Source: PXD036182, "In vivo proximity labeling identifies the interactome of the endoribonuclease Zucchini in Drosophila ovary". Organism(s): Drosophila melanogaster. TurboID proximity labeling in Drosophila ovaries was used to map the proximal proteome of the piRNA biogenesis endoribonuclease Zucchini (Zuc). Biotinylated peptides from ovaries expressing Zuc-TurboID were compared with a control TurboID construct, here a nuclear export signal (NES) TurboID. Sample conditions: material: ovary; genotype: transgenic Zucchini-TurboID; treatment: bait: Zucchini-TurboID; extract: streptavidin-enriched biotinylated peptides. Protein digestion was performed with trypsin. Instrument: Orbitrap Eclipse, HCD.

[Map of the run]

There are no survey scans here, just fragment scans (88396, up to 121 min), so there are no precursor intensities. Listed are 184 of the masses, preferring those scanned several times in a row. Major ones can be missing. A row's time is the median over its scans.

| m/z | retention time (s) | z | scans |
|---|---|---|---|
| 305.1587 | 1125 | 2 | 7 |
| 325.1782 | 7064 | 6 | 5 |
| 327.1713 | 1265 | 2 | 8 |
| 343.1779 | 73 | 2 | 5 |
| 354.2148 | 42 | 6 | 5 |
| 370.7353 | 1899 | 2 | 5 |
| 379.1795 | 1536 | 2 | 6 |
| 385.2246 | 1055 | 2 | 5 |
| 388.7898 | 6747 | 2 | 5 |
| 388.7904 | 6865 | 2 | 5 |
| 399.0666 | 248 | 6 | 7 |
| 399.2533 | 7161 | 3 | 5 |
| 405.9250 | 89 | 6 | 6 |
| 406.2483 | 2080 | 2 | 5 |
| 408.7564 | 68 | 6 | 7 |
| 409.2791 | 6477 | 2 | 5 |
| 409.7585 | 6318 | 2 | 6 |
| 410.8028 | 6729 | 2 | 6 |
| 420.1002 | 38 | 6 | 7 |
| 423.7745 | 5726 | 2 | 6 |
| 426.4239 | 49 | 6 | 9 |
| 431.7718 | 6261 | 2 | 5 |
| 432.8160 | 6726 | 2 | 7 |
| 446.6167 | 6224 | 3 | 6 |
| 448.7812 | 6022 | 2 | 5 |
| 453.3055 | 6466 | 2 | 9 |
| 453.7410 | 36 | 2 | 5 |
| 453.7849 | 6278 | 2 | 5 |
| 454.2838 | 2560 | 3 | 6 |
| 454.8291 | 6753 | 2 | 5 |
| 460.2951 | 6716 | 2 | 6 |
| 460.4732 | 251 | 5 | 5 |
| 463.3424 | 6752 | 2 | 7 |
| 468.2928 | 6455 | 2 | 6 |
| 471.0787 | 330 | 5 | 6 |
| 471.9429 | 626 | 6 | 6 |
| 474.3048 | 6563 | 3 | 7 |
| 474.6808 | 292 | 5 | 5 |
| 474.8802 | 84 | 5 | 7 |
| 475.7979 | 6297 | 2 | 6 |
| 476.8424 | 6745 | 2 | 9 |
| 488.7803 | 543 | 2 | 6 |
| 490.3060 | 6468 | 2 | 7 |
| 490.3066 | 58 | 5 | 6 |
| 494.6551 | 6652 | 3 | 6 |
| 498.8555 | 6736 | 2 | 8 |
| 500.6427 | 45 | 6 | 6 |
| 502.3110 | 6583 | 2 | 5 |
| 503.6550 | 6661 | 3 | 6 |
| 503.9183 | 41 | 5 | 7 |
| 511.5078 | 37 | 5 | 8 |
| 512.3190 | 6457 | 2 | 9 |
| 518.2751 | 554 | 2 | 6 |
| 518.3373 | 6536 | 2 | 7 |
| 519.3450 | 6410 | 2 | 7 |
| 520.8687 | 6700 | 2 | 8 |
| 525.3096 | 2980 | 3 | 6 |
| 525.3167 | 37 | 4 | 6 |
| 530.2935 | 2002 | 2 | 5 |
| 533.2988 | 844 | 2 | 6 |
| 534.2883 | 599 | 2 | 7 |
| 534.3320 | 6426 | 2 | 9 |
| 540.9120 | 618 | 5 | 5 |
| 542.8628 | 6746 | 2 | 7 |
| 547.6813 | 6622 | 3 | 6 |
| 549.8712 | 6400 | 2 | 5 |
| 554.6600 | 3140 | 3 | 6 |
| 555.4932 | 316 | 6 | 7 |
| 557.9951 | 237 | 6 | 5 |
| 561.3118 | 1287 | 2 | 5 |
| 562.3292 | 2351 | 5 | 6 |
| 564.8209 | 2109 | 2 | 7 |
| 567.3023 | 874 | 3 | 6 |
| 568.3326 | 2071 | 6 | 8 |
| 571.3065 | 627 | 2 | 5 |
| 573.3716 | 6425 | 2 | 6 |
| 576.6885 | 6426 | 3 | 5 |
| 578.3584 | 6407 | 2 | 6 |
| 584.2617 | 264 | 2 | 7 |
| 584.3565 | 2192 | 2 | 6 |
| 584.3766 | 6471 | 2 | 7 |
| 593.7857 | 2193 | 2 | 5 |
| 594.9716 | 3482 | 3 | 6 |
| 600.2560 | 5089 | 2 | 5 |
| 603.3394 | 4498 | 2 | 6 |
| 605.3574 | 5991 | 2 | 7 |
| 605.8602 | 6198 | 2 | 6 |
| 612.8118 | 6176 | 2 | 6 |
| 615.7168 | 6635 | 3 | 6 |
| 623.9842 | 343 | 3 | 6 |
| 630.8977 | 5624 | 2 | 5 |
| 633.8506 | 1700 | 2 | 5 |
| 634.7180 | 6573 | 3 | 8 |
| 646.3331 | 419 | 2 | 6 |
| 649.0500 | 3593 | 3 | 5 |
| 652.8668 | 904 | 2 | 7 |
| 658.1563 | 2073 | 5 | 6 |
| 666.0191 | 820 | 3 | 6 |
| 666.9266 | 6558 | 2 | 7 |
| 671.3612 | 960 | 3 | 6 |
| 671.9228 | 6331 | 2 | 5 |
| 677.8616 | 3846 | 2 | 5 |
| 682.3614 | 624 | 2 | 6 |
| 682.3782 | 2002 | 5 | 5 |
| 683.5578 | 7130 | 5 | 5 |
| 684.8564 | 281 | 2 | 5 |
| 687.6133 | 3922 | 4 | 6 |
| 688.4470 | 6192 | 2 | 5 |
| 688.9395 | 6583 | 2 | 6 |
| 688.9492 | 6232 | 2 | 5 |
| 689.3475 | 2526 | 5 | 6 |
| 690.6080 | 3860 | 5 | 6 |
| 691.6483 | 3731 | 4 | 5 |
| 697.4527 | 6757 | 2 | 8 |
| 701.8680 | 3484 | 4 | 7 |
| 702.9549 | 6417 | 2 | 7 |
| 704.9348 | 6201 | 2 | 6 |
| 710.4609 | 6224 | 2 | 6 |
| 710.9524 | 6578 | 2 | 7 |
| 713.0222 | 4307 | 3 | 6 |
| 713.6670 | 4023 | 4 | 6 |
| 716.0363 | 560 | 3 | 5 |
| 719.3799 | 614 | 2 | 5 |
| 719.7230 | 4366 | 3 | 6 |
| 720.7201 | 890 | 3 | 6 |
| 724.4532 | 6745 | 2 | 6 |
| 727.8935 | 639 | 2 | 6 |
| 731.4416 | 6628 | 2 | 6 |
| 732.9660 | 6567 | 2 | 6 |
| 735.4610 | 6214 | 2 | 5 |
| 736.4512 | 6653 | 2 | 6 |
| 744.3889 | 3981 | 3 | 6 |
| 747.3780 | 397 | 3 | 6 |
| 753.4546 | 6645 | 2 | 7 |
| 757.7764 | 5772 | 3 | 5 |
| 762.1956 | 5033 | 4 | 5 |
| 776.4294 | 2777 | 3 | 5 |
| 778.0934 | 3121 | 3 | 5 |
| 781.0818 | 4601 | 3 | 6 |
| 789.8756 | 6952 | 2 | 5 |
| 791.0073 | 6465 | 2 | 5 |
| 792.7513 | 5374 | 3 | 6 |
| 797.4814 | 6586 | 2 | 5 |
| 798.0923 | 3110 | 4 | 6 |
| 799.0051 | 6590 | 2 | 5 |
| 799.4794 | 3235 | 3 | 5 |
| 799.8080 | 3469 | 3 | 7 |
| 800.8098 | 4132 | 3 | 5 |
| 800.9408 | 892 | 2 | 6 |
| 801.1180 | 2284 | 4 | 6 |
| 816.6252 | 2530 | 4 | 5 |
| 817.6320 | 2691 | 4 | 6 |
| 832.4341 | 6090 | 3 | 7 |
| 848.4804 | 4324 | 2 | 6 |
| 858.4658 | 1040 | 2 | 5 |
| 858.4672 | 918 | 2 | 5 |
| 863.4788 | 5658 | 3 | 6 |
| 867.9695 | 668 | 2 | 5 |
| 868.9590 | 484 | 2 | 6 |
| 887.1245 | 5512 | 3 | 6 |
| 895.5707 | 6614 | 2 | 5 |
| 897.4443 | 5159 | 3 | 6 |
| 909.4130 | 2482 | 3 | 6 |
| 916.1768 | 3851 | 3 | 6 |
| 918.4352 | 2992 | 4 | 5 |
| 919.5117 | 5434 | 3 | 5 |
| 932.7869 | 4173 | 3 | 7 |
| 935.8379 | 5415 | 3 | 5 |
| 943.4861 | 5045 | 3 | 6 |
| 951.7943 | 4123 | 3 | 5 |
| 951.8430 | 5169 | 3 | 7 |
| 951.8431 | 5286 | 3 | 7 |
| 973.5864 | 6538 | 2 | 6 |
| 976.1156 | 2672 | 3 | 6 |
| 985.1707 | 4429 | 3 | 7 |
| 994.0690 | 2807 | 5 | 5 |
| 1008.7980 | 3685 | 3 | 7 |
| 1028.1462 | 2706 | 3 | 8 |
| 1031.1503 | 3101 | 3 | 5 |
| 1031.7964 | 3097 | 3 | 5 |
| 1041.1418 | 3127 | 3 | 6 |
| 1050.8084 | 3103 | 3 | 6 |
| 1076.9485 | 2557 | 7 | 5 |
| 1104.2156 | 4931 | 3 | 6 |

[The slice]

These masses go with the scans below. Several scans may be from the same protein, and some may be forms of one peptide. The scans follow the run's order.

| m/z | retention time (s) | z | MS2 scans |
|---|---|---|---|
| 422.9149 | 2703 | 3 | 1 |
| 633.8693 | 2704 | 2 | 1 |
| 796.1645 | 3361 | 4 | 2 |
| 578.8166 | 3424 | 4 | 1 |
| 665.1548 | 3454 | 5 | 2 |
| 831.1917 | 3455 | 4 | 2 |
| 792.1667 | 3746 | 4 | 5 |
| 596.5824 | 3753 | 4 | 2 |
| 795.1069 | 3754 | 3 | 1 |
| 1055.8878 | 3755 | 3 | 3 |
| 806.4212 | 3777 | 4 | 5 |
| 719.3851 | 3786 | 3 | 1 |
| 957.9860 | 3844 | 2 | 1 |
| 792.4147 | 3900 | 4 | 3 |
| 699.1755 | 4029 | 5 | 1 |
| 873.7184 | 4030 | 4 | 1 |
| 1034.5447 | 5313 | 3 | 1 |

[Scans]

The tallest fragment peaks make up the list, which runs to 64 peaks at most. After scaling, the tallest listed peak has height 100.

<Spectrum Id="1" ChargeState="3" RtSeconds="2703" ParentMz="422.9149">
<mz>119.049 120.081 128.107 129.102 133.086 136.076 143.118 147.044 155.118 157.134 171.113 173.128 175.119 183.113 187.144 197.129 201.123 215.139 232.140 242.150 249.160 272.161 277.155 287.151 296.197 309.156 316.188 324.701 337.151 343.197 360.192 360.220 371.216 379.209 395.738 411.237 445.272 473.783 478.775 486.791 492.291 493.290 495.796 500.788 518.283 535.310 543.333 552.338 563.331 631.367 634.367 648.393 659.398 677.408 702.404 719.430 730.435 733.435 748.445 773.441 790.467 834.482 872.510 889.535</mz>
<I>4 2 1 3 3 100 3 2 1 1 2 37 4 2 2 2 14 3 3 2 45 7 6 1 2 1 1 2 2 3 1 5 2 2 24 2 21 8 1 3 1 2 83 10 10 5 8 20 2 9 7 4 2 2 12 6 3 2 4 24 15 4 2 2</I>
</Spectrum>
Possible sequences:
#1 YLTVAAIFRGR [almost certain]
From: Tubulin beta-1 chain (betaTub56D, Q24560) (or a close relative)
Fragment ions:
120.081: Imm-F
136.076: Imm-Y
143.118: internal VA-CO
171.113: internal VA
173.128: internal TV-CO
175.119: y1
183.113: internal TV-H2O
187.144: internal LT-CO
197.129: internal LT-H2O
201.123: internal TV
215.139: internal LT
232.140: y2
242.150: internal VAA
249.160: a2
272.161: internal TVA
277.155: b2
316.188: y5-NH3++
324.701: y5++
343.197: internal TVAA
360.192: b3-H2O
360.220: y6++
371.216: y3-NH3
395.738: y7++
445.272: y8++
486.791: y9-H2O++
495.796: y9++
518.283: y4-NH3
535.310: y4
543.333: y10-H2O++
552.338: y10++
631.367: y5-NH3
648.393: y5
702.404: y6-NH3
719.430: y6
773.441: y7-NH3
790.467: y7
872.510: y8-NH3
889.535: y8

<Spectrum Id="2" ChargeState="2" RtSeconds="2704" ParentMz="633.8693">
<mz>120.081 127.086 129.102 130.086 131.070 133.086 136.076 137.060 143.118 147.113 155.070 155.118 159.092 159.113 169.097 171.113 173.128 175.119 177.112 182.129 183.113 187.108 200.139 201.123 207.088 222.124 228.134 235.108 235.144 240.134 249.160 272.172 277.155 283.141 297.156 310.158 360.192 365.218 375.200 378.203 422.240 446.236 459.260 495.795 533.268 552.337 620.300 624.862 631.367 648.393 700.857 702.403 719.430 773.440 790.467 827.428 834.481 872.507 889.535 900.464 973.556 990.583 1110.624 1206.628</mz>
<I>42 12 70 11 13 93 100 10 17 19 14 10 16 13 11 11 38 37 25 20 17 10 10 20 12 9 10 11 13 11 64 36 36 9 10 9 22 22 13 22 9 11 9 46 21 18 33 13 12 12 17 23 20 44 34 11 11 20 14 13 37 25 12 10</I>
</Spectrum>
The same neutral mass as scan 1, at another charge and at about the same time. The peaks in common include scan 1's b2, y1, y5, y6, y7, y8, y9++ and y10++.
Possible sequences:
#1 YLTVAAIFRGR [almost certain]
From: Tubulin beta-1 chain (betaTub56D, Q24560) (or a close relative)
Fragment ions:
120.081: Imm-F
136.076: Imm-Y
143.118: internal VA-CO
171.113: internal VA
173.128: internal TV-CO
175.119: y1
183.113: internal TV-H2O
201.123: internal TV
249.160: a2
277.155: b2
360.192: b3-H2O
378.203: b3
459.260: b4-H2O
495.795: y9++
552.337: y10++
624.862: precursor-H2O++
631.367: y5-NH3
648.393: y5
702.403: y6-NH3
719.430: y6
773.440: y7-NH3
790.467: y7
872.507: y8-NH3
889.535: y8
973.556: y9-NH3
990.583: y9

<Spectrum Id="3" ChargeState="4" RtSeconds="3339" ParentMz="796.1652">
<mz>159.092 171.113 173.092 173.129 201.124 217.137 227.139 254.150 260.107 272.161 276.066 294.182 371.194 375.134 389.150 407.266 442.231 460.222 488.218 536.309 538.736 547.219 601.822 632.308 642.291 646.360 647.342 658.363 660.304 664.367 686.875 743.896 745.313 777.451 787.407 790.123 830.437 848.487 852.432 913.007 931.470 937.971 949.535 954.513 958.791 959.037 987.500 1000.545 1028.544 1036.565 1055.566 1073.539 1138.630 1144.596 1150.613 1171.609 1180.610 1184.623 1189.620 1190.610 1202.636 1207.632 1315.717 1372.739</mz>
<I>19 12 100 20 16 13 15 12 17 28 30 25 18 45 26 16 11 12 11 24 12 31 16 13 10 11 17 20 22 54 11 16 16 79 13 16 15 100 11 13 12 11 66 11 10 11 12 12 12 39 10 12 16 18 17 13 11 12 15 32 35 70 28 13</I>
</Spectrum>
Possible sequences:
#1 TAVC(+57.02)DIPPRGLKM(+15.99)SATFIGNSTAIQELFK [almost certain]
From: Tubulin beta-1 chain (betaTub56D, Q24560) (or a close relative)
Fragment ions:
171.113: internal AV
173.092: b2
254.150: b3-H2O
260.107: internal VC(+57.02)
272.161: b3
276.066: internal C(+57.02)D
294.182: y2
371.194: internal IQE
375.134: internal VC(+57.02)D
389.150: internal C(+57.02)DI
407.266: y3
442.231: internal AIQE
488.218: internal VC(+57.02)DI
536.309: y4
547.219: b5
632.308: a6
642.291: b6-H2O
646.360: y5-H2O
647.342: y5-NH3
660.304: b6
664.367: y5
777.451: y6
848.487: y7
931.470: b17++
949.535: y8
1036.565: y9
1073.539: b20++
1150.613: y10
1180.610: b11
1189.620: y11-H2O
1190.610: y11-NH3
1207.632: y11

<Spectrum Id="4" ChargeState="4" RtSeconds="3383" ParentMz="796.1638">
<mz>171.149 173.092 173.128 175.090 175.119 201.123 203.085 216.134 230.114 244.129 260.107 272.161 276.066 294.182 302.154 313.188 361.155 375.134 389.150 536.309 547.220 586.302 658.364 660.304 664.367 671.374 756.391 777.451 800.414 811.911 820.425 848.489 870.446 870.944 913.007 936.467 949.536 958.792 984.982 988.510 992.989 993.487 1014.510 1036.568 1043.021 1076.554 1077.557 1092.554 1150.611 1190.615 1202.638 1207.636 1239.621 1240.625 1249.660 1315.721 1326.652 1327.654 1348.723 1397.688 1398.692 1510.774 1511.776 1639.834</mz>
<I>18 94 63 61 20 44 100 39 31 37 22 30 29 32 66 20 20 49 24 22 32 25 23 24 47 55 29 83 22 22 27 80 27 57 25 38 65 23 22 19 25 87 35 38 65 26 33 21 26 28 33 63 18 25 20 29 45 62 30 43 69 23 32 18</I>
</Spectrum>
The same precursor as scan 3. Shared peaks include that scan's y4, y5, y6, y7, y8, y9, y10 and y11.
Possible sequences:
#1 TAVC(+57.02)DIPPRGLKM(+15.99)SATFIGNSTAIQELFK [almost certain]
From: Tubulin beta-1 chain (betaTub56D, Q24560) (or a close relative)
Fragment ions:
173.092: b2
272.161: b3
294.182: y2
313.188: internal AIQ
375.134: internal VC(+57.02)D
389.150: internal C(+57.02)DI
536.309: y4
547.220: b5
660.304: b6
664.367: y5
777.451: y6
848.489: y7
949.536: y8
993.487: b9-NH3
1036.568: y9
1150.611: y10
1190.615: y11-NH3
1207.636: y11
Further peaks fit a co-eluting peptide: AMVVNMTQLASYSQFKTYFR/3 at m/z 795.73, with y1 175.119, b2 203.085, b3 302.154, y4 586.302, y8 1076.554, y9 1239.621, y10 1326.652, y11 1397.688, y12 1510.774

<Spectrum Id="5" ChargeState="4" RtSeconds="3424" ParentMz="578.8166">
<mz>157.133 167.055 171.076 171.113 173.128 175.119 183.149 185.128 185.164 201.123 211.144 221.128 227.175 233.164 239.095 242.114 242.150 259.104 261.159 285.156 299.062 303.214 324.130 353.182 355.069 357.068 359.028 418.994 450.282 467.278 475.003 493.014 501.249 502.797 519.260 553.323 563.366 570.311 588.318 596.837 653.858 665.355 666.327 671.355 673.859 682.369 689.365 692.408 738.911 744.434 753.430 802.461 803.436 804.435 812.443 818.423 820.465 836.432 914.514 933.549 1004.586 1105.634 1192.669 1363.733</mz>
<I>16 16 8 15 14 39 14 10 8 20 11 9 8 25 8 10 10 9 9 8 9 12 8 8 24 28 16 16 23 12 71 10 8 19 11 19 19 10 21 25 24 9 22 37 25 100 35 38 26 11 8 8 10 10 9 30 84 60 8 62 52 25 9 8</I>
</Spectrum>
Possible sequences:
#1 GLKMSATFIGNSTAIQELFKR [more likely than not]
#2 GLKMSATFIGNSTAIQEIFKR [less likely]
From: Tubulin beta-1 chain (betaTub56D, Q24560) (or a close relative)
Fragment ions (best match):
157.133: internal AI-CO
171.113: b2
175.119: y1
185.128: internal AI
233.164: internal FI-CO
242.150: internal IQ
259.104: internal GNS
261.159: internal FI
285.156: internal IGN
303.214: y2
450.282: y3
467.278: y7++
502.797: y8++
553.323: y9++
563.366: y4
570.311: b6-H2O
588.318: b6
596.837: y10++
653.858: y11++
671.355: b7-H2O
673.859: y12-NH3++
682.369: y12++
689.365: b7
692.408: y5
738.911: y13++
802.461: y6-H2O
803.436: y6-NH3
804.435: y6-NH3 isotope
812.443: y14++
818.423: b8-H2O
820.465: y6
836.432: b8
933.549: y7
1004.586: y8
1105.634: y9
1192.669: y10
1363.733: y12

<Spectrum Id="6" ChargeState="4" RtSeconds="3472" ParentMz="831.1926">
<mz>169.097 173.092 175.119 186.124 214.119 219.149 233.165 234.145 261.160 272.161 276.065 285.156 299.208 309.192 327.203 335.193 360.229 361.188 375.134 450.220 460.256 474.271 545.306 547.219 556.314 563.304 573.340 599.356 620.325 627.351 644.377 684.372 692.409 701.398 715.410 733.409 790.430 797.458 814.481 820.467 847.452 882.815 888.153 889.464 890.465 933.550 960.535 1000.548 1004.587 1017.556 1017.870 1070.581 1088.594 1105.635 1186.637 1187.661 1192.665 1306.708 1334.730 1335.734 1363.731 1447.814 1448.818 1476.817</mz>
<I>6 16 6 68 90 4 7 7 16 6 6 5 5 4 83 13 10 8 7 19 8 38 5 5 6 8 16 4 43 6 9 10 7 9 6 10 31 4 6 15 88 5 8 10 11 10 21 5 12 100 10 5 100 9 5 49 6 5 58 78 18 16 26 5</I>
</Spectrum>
Relative to scan 3, this peptide measures about 140.11 Da heavier. Shared peaks include that scan's b2, b3 and b5.
Possible sequences:
#1 TAVC(+57.02)DIPPRGLKMSATFIGNSTAIQELFKR [highly likely]
From: Tubulin beta-1 chain (betaTub56D, Q24560) (or a close relative)
Fragment ions:
173.092: b2
175.119: y1
272.161: b3
547.219: b5
692.409: y5
820.467: y6
888.153: y24+++
933.550: y7
1004.587: y8
1105.635: y9
1192.665: y10
1306.708: y11
1363.731: y12
1476.817: y13
Further peaks fit a co-eluting peptide: NVIFVAGLGGIGLDTSK/2 at m/z 830.97, with b2 214.119, y2 234.145, b3 327.203, y3 335.193, y4 450.220, b4 474.271, y5 563.304, b5 573.340, y6 620.325, b6 644.377, b7 701.398, y7 733.409, y8 790.430, b8 814.481, y9 847.452, y10 960.535, y11 1017.556, y12 1088.594, y13 1187.661, y14 1334.730, y15 1447.814

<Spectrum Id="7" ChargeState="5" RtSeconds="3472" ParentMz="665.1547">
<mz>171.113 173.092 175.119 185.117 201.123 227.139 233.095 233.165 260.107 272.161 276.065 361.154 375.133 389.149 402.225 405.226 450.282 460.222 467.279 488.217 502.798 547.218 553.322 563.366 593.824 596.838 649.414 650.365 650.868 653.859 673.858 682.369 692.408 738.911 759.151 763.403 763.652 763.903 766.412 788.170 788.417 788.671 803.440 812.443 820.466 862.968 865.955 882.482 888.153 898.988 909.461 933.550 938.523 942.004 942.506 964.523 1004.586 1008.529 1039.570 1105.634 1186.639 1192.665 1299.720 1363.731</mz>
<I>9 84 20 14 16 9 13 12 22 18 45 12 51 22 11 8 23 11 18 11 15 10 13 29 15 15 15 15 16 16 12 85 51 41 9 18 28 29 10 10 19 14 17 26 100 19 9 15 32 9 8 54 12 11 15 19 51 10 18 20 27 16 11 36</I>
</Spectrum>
The same neutral mass as scan 6, in a different charge state and at about the same time. The peaks in common include that scan's y5, y6, y7, y8, y9, y10, y12 and y24+++.
Possible sequences:
#1 TAVC(+57.02)DIPPRGLKMSATFIGNSTAIQELFKR [almost certain]
From: Tubulin beta-1 chain (betaTub56D, Q24560) (or a close relative)
Fragment ions:
171.113: internal AV
173.092: b2
175.119: y1
260.107: internal VC(+57.02)
272.161: b3
276.065: internal C(+57.02)D
375.133: internal VC(+57.02)D
389.149: internal C(+57.02)DI
402.225: y6-NH3++
450.282: y3
467.279: y7++
488.217: internal VC(+57.02)DI
502.798: y8++
547.218: b5
553.322: y9++
563.366: y4
596.838: y10++
649.414: internal PPRGLK
653.859: y11++
673.858: y12-NH3++
682.369: y12++
692.408: y5
738.911: y13++
803.440: y6-NH3
812.443: y14++
820.466: y6
862.968: y15++
888.153: y24+++
933.550: y7
942.004: y17++
942.506: y17++ isotope
1004.586: y8
1008.529: b19++
1105.634: y9
1192.665: y10
1363.731: y12

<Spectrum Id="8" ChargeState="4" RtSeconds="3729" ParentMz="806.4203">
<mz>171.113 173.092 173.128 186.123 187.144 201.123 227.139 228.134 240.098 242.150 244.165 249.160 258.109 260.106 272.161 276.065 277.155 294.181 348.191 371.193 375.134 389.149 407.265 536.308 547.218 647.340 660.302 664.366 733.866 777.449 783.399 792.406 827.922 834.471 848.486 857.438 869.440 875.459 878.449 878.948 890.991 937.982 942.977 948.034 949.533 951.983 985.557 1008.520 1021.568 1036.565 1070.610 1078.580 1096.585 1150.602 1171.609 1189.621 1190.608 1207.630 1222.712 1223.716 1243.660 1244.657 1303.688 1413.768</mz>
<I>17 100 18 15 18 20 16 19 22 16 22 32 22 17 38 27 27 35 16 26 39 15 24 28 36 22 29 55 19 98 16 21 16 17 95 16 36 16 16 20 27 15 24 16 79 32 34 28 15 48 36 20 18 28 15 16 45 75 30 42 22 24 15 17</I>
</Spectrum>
Compared with scan 3, the neutral mass is about 41.02 Da heavier. Shared peaks include that scan's y4, y5, y6, y7, y8, y9, y10 and y11. Moved by the same mass, divided by the ion's charge: that scan's b17++ to 951.983.
Possible sequences:
#1 TAVC(+57.02)DIPPRGLK(+57.02)MSATFIGNSTAIQELFK [about even]
#2 TAVC(+57.02)DIPPRGLKM(+57.02)SATFIGNSTAIQELFK [less likely]
From: Tubulin beta-1 chain (betaTub56D, Q24560) (or a close relative), if the peptide is right
Fragment ions (best match):
171.113: internal AV
173.092: b2
240.098: internal QE-H2O
242.150: internal IQ
244.165: a3
258.109: internal QE
260.106: internal VC(+57.02)
272.161: b3
276.065: internal C(+57.02)D
277.155: y2-NH3
294.181: y2
371.193: internal IQE
375.134: internal VC(+57.02)D
389.149: internal C(+57.02)DI
407.265: y3
536.308: y4
547.218: b5
647.340: y5-NH3
660.302: b6
664.366: y5
777.449: y6
783.399: b14-H2O++
792.406: b14++
827.922: b15++
848.486: y7
869.440: b16-H2O++
878.449: b16++
878.948: b16++ isotope
942.977: b17-H2O++
949.533: y8
951.983: b17++
1008.520: b18++
1036.565: y9
1078.580: y19++
1150.602: y10
1189.621: y11-H2O
1190.608: y11-NH3
1207.630: y11
1303.688: y12-NH3

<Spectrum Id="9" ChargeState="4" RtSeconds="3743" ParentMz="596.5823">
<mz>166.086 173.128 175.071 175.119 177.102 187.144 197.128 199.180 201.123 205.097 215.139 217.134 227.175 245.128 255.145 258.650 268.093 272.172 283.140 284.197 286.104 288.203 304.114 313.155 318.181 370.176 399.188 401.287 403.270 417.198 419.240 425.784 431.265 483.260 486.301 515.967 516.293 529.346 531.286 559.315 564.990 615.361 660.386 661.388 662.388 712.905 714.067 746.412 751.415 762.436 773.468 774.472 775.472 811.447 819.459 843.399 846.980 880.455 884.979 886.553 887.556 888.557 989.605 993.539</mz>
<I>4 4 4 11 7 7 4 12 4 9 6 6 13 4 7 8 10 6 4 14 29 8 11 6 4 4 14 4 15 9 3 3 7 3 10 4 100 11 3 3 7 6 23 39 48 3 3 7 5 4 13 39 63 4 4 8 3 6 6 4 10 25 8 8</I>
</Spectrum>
Possible sequences:
#1 FPGQLNADLRKLAVNMVPFPR [almost certain]
From: Tubulin beta-1 chain (betaTub56D, Q24560) (or a close relative)
Fragment ions:
175.119: y1
217.134: a2
245.128: b2
255.145: y2-NH3
258.650: y4++
272.172: y2
283.140: internal PGQ
284.197: internal LAV
419.240: y3
516.293: y4
615.361: y5
712.905: b13++
762.436: b14++
819.459: b15++
843.399: b8
884.979: b16++

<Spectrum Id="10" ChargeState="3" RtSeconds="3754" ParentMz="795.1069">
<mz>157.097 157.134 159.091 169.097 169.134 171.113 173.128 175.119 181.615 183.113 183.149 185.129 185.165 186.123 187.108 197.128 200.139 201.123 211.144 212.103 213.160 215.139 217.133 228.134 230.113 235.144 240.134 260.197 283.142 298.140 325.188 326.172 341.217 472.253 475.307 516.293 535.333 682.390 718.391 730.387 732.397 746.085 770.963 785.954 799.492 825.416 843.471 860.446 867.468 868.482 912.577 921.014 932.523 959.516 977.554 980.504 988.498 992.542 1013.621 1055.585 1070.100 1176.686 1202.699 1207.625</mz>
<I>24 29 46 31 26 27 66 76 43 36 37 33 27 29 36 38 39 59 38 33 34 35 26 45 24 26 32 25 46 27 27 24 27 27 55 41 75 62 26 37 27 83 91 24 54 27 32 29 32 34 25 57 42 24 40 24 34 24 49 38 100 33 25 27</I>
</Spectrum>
Possible sequences:
#1 FPGQLNADLRKLAVNMVPFPR [highly likely]
From: Tubulin beta-1 chain (betaTub56D, Q24560) (or a close relative)
Fragment ions:
175.119: y1
217.133: a2
516.293: y4
746.085: y20+++
770.963: y13++
860.446: y7
921.014: y16++
959.516: y8
977.554: y17++
1070.100: y19++

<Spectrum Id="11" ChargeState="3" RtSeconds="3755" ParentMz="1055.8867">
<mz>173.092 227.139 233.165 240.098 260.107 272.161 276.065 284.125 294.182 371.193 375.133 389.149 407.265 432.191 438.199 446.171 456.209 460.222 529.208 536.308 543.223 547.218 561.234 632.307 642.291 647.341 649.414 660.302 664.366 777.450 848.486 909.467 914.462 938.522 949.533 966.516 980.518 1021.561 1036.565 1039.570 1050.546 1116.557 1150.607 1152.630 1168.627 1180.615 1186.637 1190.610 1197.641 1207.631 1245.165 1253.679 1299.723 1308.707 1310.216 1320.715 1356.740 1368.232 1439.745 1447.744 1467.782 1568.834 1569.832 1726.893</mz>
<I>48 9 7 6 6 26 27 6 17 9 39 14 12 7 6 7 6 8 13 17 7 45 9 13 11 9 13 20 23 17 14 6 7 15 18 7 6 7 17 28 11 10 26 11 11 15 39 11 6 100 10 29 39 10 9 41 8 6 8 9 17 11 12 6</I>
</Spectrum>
Against scan 4, the neutral mass is about 15.99 Da lighter. The peaks in common include that scan's y4, y5, y6, y7, y8, y9, y10 and y11.
Possible sequences:
#1 TAVC(+57.02)DIPPRGLKMSATFIGNSTAIQELFK [almost certain]
From: Tubulin beta-1 chain (betaTub56D, Q24560) (or a close relative)
Fragment ions:
173.092: b2
260.107: internal VC(+57.02)
272.161: b3
276.065: internal C(+57.02)D
294.182: y2
371.193: internal IQE
375.133: internal VC(+57.02)D
389.149: internal C(+57.02)DI
407.265: y3
432.191: b4
446.171: internal AVC(+57.02)D
529.208: b5-H2O
536.308: y4
547.218: b5
632.307: a6
642.291: b6-H2O
647.341: y5-NH3
649.414: internal PPRGLK
660.302: b6
664.366: y5
777.450: y6
848.486: y7
914.462: b17-H2O++
949.533: y8
1036.565: y9
1150.607: y10
1180.615: b11
1190.610: y11-NH3
1207.631: y11
1245.165: y23-NH3++
1253.679: y23++
1308.707: b12
1310.216: y24++
1320.715: y12
1439.745: b13
1447.744: y26++
1467.782: y13
1568.834: y14
1569.832: y14 isotope
1726.893: y16

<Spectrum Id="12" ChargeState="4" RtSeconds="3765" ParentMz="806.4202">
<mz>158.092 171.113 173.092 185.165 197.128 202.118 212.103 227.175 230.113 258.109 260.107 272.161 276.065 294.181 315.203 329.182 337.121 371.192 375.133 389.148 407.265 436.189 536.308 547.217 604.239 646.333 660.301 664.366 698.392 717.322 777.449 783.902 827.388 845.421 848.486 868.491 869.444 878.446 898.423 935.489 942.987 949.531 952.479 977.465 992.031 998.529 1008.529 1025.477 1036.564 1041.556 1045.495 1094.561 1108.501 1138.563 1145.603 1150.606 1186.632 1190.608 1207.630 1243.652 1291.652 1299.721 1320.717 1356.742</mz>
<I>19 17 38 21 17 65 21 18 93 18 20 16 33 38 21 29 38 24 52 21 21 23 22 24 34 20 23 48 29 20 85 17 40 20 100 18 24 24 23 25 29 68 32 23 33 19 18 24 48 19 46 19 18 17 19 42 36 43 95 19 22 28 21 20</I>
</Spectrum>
Compared with scan 11, the neutral mass is about 57.01 Da heavier. Shared peaks include scan 11's y5, y6, y7, y8, y9, y10, y11 and y12. Shifted by that mass: that scan's b3 to 329.182, b5 to 604.239, b6 to 717.322.
Possible sequences:
#1 (+57.02)-TAVC(+57.02)DIPPRGLKMSATFIGNSTAIQELFK [more likely than not]
From: Tubulin beta-1 chain (betaTub56D, Q24560) (or a close relative), if the peptide is right
Fragment ions:
171.113: internal AV
173.092: internal AT
202.118: a2
212.103: b2-H2O
230.113: b2
258.109: internal QE
260.107: internal VC(+57.02)
276.065: internal C(+57.02)D
294.181: y2
329.182: b3
371.192: internal IQE
375.133: internal VC(+57.02)D
389.148: internal C(+57.02)DI
407.265: y3
536.308: y4
604.239: b5
664.366: y5
717.322: b6
777.449: y6
848.486: y7
869.444: b16-H2O++
878.446: b16++
949.531: y8
998.529: y27+++
1008.529: b18++
1036.564: y9
1041.556: y19-NH3++
1150.606: y10
1190.608: y11-NH3
1207.630: y11
1320.717: y12

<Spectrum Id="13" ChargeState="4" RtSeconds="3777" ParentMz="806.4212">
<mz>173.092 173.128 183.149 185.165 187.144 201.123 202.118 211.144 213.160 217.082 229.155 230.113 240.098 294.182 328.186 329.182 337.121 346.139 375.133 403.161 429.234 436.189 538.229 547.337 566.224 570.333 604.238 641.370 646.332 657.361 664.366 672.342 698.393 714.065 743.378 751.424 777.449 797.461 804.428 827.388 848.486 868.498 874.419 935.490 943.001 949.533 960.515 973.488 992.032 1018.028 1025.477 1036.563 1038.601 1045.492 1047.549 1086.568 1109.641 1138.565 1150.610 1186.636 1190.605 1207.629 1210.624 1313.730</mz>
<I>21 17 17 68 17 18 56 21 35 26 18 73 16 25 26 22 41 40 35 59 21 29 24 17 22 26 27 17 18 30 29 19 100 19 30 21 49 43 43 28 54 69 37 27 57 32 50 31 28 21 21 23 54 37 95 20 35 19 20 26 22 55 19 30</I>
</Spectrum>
Possible sequences:
#1 (+57.02)-TAVC(+57.02)DIPPRGLKMSATFIGNSTAIQELFK [about even]
From: Tubulin beta-1 chain (betaTub56D, Q24560) (or a close relative), if the peptide is right
Fragment ions:
202.118: a2
230.113: b2
294.182: y2
329.182: b3
375.133: internal VC(+57.02)D
604.238: b5
664.366: y5
777.449: y6
848.486: y7
949.533: y8
1036.563: y9
1150.610: y10
1190.605: y11-NH3
1207.629: y11

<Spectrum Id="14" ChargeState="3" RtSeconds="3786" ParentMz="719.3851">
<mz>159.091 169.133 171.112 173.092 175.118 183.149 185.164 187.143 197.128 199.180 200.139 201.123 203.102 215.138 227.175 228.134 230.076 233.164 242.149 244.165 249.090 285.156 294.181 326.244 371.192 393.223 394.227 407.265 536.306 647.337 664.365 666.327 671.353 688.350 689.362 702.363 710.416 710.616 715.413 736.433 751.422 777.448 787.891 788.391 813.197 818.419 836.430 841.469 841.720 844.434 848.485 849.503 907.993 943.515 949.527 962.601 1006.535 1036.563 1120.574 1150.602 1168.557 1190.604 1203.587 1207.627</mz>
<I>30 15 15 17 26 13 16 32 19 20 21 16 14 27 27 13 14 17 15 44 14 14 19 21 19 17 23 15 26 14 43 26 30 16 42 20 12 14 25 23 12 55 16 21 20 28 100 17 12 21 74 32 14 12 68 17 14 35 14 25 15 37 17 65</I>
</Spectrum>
Compared with scan 11, the neutral mass is about 1009.50 Da lighter. Shared peaks include scan 11's y2, y3, y4, y5, y6, y7, y9 and y10. Shifted by that mass: scan 11's b11 to 171.112 (b2 here).
Possible sequences:
#1 GLKMSATFIGNSTAIQELFK [more likely than not]
#2 GLKMSATFIGNSTAIQEIFK [less likely]
From: Tubulin beta-1 chain (betaTub56D, Q24560) (or a close relative)
Fragment ions (best match):
171.112: b2
173.092: internal AT
242.149: internal IQ
285.156: internal IGN
294.181: y2
371.192: internal IQE
407.265: y3
536.306: y4
647.337: y5-NH3
664.365: y5
671.353: b7-H2O
689.362: b7
777.448: y6
818.419: b8-H2O
836.430: b8
848.485: y7
1006.535: b10
1036.563: y9
1120.574: b11
1150.602: y10

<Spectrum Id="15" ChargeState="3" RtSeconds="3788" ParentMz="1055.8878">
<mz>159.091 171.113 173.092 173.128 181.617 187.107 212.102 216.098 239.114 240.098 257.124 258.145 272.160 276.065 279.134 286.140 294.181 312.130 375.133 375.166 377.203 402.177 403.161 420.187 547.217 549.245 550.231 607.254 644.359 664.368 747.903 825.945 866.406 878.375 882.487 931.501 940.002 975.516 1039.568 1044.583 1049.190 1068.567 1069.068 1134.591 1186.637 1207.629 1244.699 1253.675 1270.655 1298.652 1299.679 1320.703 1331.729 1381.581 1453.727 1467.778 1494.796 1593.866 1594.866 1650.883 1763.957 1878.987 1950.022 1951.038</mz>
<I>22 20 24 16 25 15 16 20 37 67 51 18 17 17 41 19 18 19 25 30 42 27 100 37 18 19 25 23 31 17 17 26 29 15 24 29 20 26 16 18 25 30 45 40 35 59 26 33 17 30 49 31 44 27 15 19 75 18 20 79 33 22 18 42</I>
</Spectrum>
The same precursor as scan 11. Recurring here: that scan's b3, b5, y2, y5, y11, y12, y13 and y23++.
Possible sequences:
#1 TAVC(+57.02)DIPPRGLKMSATFIGNSTAIQELFK [highly likely]
From: Tubulin beta-1 chain (betaTub56D, Q24560) (or a close relative)
Fragment ions:
173.092: b2
272.160: b3
294.181: y2
547.217: b5
664.368: y5
1207.629: y11
1253.675: y23++
1320.703: y12
1467.778: y13

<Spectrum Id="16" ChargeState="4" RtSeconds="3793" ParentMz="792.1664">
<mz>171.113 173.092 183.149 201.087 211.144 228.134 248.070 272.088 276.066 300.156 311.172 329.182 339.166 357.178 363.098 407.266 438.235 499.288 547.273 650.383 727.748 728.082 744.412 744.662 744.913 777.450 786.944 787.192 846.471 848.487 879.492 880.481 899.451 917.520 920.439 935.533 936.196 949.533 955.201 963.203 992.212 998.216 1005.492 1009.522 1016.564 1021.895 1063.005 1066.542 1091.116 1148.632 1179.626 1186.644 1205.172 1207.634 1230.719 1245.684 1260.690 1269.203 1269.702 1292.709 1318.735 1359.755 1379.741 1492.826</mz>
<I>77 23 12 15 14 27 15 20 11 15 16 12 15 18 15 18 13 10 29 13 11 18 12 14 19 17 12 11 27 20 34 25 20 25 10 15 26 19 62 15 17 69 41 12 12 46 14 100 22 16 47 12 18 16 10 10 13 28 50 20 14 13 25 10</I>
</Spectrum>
Same neutral mass as scan 11, in a different charge state. The peaks in common include scan 11's b2, y3, y6, y7, y8 and y11.
Possible sequences:
#1 TAVC(+57.02)DIPPRGLKMSATFIGNSTAIQELFK [highly likely]
From: Tubulin beta-1 chain (betaTub56D, Q24560) (or a close relative)
Fragment ions:
173.092: b2
407.266: y3
777.450: y6
848.487: y7
949.533: y8
1207.634: y11

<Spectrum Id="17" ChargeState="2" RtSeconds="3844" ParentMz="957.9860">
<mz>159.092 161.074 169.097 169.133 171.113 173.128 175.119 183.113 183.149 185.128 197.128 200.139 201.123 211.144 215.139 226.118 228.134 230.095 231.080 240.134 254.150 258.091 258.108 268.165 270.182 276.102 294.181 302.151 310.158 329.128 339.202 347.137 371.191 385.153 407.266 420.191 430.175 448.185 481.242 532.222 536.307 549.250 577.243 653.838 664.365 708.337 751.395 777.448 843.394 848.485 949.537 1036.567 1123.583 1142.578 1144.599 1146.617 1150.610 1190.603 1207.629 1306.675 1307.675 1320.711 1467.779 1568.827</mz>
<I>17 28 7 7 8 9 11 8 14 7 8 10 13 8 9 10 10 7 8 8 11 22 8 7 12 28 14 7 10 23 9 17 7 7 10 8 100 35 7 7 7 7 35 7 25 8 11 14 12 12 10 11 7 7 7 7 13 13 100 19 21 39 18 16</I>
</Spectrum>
Compared with scan 16, this peptide measures about 1250.68 Da lighter. Shared peaks include that scan's y3, y6, y7, y8 and y11.
Possible sequences:
#1 (+57.02)-MSATFIGNSTAIQELFK [more likely than not]
From: Tubulin beta-1 chain (betaTub56D, Q24560) (or a close relative), if the peptide is right
Fragment ions:
161.074: a1
171.113: internal IG
185.128: internal AI
258.091: b2-H2O
258.108: internal QE
276.102: b2
294.181: y2
329.128: b3-H2O
347.137: b3
371.191: internal IQE
407.266: y3
420.191: a4
430.175: b4-H2O
448.185: b4
536.307: y4
577.243: b5-H2O
664.365: y5
708.337: b6
777.448: y6
848.485: y7
949.537: y8
1036.567: y9
1150.610: y10
1190.603: y11-NH3
1207.629: y11
1320.711: y12
1467.779: y13
1568.827: y14

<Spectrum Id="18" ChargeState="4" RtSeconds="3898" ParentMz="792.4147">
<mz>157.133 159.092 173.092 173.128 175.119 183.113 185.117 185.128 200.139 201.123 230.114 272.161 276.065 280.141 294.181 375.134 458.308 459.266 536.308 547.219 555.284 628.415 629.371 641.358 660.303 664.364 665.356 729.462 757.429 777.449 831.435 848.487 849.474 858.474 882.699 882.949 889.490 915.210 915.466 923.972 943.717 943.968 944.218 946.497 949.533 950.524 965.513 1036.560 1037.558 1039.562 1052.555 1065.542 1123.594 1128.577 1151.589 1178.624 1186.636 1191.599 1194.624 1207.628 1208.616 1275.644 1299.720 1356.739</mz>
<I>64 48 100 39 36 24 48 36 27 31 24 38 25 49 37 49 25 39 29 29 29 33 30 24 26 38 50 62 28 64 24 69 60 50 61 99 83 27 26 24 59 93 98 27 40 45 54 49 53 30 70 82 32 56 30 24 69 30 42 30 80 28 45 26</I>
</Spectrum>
Possible sequences:
#1 TAVC(+57.02)DIPPRGLKMSATFIGN(+0.98)STAIQELFK [less likely]
#2 TAVC(+57.02)DIPPRGLKMSATFIGNSTAIQELFK via the M+1 peak [less likely]
From: Tubulin beta-1 chain (betaTub56D, Q24560) (or a close relative), if the peptide is right
Fragment ions (best match):
173.092: b2
272.161: b3
294.181: y2
375.134: internal VC(+57.02)D
536.308: y4
547.219: b5
660.303: b6
664.364: y5
777.449: y6
848.487: y7
949.533: y8
1036.560: y9
1037.558: y9 isotope
1151.589: y10
1191.599: y11-NH3
1208.616: y11

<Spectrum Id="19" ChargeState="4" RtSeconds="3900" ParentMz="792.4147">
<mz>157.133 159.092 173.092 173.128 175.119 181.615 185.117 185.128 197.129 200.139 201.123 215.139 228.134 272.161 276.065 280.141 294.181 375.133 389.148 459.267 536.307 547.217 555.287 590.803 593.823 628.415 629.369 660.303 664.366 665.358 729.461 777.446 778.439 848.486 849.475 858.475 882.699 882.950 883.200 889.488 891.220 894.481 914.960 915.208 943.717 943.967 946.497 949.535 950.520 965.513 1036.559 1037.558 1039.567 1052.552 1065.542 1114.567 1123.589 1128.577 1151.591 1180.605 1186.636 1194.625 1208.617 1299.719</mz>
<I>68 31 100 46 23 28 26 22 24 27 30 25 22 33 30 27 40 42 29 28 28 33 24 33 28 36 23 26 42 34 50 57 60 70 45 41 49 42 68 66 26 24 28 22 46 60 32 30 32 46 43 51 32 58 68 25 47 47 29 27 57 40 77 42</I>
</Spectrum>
Compared with scan 15, the neutral mass is about 0.99 Da heavier. Recurring here: scan 15's b2, b3, b5 and y2. Shifted by that mass: that scan's y5 to 665.358, y11 to 1208.617.
Possible sequences:
#1 TAVC(+57.02)DIPPRGLKMSATFIGNSTAIQ(+0.98)ELFK [about even]
#2 TAVC(+57.02)DIPPRGLKMSATFIGN(+0.98)STAIQELFK [less likely]
From: Tubulin beta-1 chain (betaTub56D, Q24560) (or a close relative)
Fragment ions (best match):
173.092: b2
272.161: b3
294.181: y2
375.133: internal VC(+57.02)D
389.148: internal C(+57.02)DI
536.307: y4
547.217: b5
590.803: b11++
660.303: b6
665.358: y5
778.439: y6
849.475: y7
914.960: b17-NH3++
950.520: y8
1037.558: y9
1065.542: b20++
1151.591: y10
1180.605: b11
1208.617: y11

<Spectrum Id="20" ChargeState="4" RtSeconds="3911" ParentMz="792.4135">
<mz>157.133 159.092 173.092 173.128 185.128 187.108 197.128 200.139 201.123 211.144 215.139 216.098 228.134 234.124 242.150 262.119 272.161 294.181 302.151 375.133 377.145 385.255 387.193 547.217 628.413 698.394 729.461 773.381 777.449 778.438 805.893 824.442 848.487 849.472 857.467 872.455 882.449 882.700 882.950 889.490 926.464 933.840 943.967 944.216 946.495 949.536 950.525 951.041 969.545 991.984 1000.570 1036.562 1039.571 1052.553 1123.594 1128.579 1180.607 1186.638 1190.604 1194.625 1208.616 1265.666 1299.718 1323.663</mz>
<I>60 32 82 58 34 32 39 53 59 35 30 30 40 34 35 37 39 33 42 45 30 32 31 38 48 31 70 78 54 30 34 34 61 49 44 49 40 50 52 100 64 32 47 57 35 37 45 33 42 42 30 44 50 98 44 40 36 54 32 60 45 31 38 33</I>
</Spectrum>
Against scan 15, the neutral mass is about 0.98 Da heavier. Recurring here: that scan's b2, b3, b5 and y2. Shifted by that mass: that scan's y11 to 1208.616.
Possible sequences:
#1 TAVC(+57.02)DIPPRGLKMSATFIGN(+0.98)STAIQELFK [highly likely]
From: Tubulin beta-1 chain (betaTub56D, Q24560) (or a close relative)
Fragment ions:
173.092: b2
272.161: b3
294.181: y2
547.217: b5
777.449: y6
848.487: y7
949.536: y8
1036.562: y9
1180.607: b11
1190.604: y11-H2O
1208.616: y11

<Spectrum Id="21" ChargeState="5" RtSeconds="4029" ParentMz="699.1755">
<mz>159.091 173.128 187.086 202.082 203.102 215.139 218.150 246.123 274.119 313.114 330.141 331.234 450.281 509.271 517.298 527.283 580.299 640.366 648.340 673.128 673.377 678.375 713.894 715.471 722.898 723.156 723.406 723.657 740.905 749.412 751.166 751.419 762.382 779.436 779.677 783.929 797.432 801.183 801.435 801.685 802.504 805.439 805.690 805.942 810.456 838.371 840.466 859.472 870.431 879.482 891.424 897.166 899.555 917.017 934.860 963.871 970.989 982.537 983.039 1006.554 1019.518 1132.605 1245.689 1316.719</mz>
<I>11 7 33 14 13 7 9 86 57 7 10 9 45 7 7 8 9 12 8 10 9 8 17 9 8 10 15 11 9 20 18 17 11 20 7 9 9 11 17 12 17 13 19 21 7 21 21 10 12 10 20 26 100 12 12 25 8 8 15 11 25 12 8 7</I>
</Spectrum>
Possible sequences:
#1 SWSNQSILTRQQVMFKLQALIKENMGELAK [almost certain]
From: Probable methylmalonate-semialdehyde/malonate-semialdehyde dehydrogenase [acylating], mitochondrial (CG17896, Q7KW39)
Fragment ions:
159.091: Imm-W
218.150: y2
246.123: a2
274.119: b2
330.141: internal SNQ
331.234: y3
517.298: y5
648.340: y6
713.894: y13-H2O++
722.898: y13++
762.382: y7
779.436: y14++
859.472: y22+++
891.424: y8
897.166: y23+++
917.017: y16++
934.860: y24+++
963.871: y25+++
982.537: y17++
983.039: y17++ isotope
1006.554: y26+++
1019.518: y9
1132.605: y10
1245.689: y11
1316.719: y12

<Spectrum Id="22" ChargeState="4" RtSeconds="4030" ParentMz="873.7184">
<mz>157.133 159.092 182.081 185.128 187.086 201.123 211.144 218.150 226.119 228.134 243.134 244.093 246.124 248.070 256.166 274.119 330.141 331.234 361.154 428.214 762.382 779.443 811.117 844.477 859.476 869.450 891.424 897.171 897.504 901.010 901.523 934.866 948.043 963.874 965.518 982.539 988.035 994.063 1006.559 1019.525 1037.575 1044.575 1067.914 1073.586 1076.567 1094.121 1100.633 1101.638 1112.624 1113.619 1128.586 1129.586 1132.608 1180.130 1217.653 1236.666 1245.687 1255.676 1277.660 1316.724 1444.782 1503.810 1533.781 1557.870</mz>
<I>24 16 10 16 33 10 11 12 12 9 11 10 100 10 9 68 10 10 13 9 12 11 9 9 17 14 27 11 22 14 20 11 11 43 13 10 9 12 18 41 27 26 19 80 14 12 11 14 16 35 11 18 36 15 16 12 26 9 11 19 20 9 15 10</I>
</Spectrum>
Same neutral mass as scan 21, at another charge and at about the same time. The peaks in common include scan 21's y12, y14++, y17++, y22+++, y23+++, y24+++, y25+++ and y26+++.
Possible sequences:
#1 SWSNQSILTRQQVMFKLQALIKENMGELAK [almost certain]
From: Probable methylmalonate-semialdehyde/malonate-semialdehyde dehydrogenase [acylating], mitochondrial (CG17896, Q7KW39)
Fragment ions:
157.133: internal AL-CO
159.092: Imm-W
185.128: internal AL
201.123: y2-NH3
218.150: y2
228.134: internal QV
243.134: internal EL
244.093: internal EN
246.124: a2
274.119: b2
330.141: internal SNQ
331.234: y3
361.154: b3
762.382: y7
779.443: y14++
859.476: y22+++
891.424: y8
897.171: y23+++
897.504: y23+++ isotope
934.866: y24+++
963.874: y25+++
982.539: y17++
1006.559: y26+++
1019.525: y9
1044.575: y27+++
1073.586: y28+++
1132.608: y10
1245.687: y11
1316.724: y12
1444.782: y13
1557.870: y14

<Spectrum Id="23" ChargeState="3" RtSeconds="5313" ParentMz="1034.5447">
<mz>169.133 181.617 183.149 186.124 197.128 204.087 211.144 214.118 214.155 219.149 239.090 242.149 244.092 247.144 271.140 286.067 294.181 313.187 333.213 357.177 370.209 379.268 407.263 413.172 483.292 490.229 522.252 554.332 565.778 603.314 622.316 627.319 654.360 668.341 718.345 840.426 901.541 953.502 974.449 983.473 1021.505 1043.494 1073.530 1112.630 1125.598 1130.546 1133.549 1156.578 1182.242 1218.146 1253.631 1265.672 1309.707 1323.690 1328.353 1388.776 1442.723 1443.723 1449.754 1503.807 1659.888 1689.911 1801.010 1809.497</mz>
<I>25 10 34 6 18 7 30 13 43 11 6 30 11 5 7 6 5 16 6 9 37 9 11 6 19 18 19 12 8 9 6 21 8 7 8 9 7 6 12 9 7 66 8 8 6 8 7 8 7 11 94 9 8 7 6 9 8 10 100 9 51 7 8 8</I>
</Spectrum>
Possible sequences:
#1 FVNEIDAGQVGVNVPIPVPLPMFSFTGTR [highly likely]
From: Probable methylmalonate-semialdehyde/malonate-semialdehyde dehydrogenase [acylating], mitochondrial (CG17896, Q7KW39)
Fragment ions:
169.133: internal VP-CO
183.149: internal PI-CO
186.124: internal VN-CO
197.128: internal VP
211.144: internal PI
214.118: internal VN
219.149: a2
244.092: internal NE
247.144: b2
271.140: internal GVN
294.181: internal PVP
313.187: internal VNV
357.177: internal NEI
370.209: internal VGVN
407.263: internal VPIP
490.229: b4
522.252: y9++
603.314: b5
627.319: y11++
668.341: y6
718.345: b6
974.449: b9
1043.494: y9
1073.530: b10
1130.546: b11
1156.578: y10
1253.631: y11
1442.723: b14
1443.723: b14 isotope
1449.754: y13
1659.888: y15

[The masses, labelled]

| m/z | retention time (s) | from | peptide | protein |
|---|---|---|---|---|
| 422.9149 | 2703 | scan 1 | YLTVAAIFRGR | betaTub56D (or a close relative) |
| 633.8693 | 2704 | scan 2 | YLTVAAIFRGR | betaTub56D (or a close relative) |
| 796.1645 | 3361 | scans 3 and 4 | TAVC(+57.02)DIPPRGLKM(+15.99)SATFIGNSTAIQELFK | betaTub56D (or a close relative) |
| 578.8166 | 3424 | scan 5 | GLKMSATFIGNSTAIQELFKR (I or L uncertain) | betaTub56D (or a close relative) |
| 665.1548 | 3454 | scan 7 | TAVC(+57.02)DIPPRGLKMSATFIGNSTAIQELFKR | betaTub56D (or a close relative) |
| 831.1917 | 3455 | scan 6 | TAVC(+57.02)DIPPRGLKMSATFIGNSTAIQELFKR | betaTub56D (or a close relative) |
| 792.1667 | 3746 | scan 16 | TAVC(+57.02)DIPPRGLKMSATFIGNSTAIQELFK | betaTub56D (or a close relative) |
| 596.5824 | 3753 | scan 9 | FPGQLNADLRKLAVNMVPFPR | betaTub56D (or a close relative) |
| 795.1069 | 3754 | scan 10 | FPGQLNADLRKLAVNMVPFPR | betaTub56D (or a close relative) |
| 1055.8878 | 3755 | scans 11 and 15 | TAVC(+57.02)DIPPRGLKMSATFIGNSTAIQELFK | betaTub56D (or a close relative) |
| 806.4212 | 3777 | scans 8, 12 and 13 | (+57.02)-TAVC(+57.02)DIPPRGLKMSATFIGNSTAIQELFK (uncertain) | betaTub56D (or a close relative), if the peptide is right |
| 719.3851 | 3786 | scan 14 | GLKMSATFIGNSTAIQELFK (I or L uncertain) | betaTub56D (or a close relative) |
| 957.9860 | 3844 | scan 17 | (+57.02)-MSATFIGNSTAIQELFK (uncertain) | betaTub56D (or a close relative), if the peptide is right |
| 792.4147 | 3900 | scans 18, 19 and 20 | TAVC(+57.02)DIPPRGLKMSATFIGN(+0.98)STAIQELFK | betaTub56D (or a close relative) |
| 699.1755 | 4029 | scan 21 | SWSNQSILTRQQVMFKLQALIKENMGELAK | CG17896 |
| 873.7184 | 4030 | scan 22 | SWSNQSILTRQQVMFKLQALIKENMGELAK | CG17896 |
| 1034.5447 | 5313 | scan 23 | FVNEIDAGQVGVNVPIPVPLPMFSFTGTR | CG17896 |

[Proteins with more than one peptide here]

- Scans 1, 2, 3, 4, 5, 6, 7, 9, 10, 11, 14, 15, 16, 19 and 20: 6 peptides of Tubulin beta-1 chain (betaTub56D, Q24560). These scans cover residues 242-262, 310-320 and 351-380 of its 447 residues. Each could also come from a close relative. Scans 8, 12, 13, 17 and 18 may belong here too.
- Scans 21, 22 and 23: 2 peptides of Probable methylmalonate-semialdehyde/malonate-semialdehyde dehydrogenase [acylating], mitochondrial (CG17896, Q7KW39). These scans cover residues 78-107 and 446-474 of its 520 residues.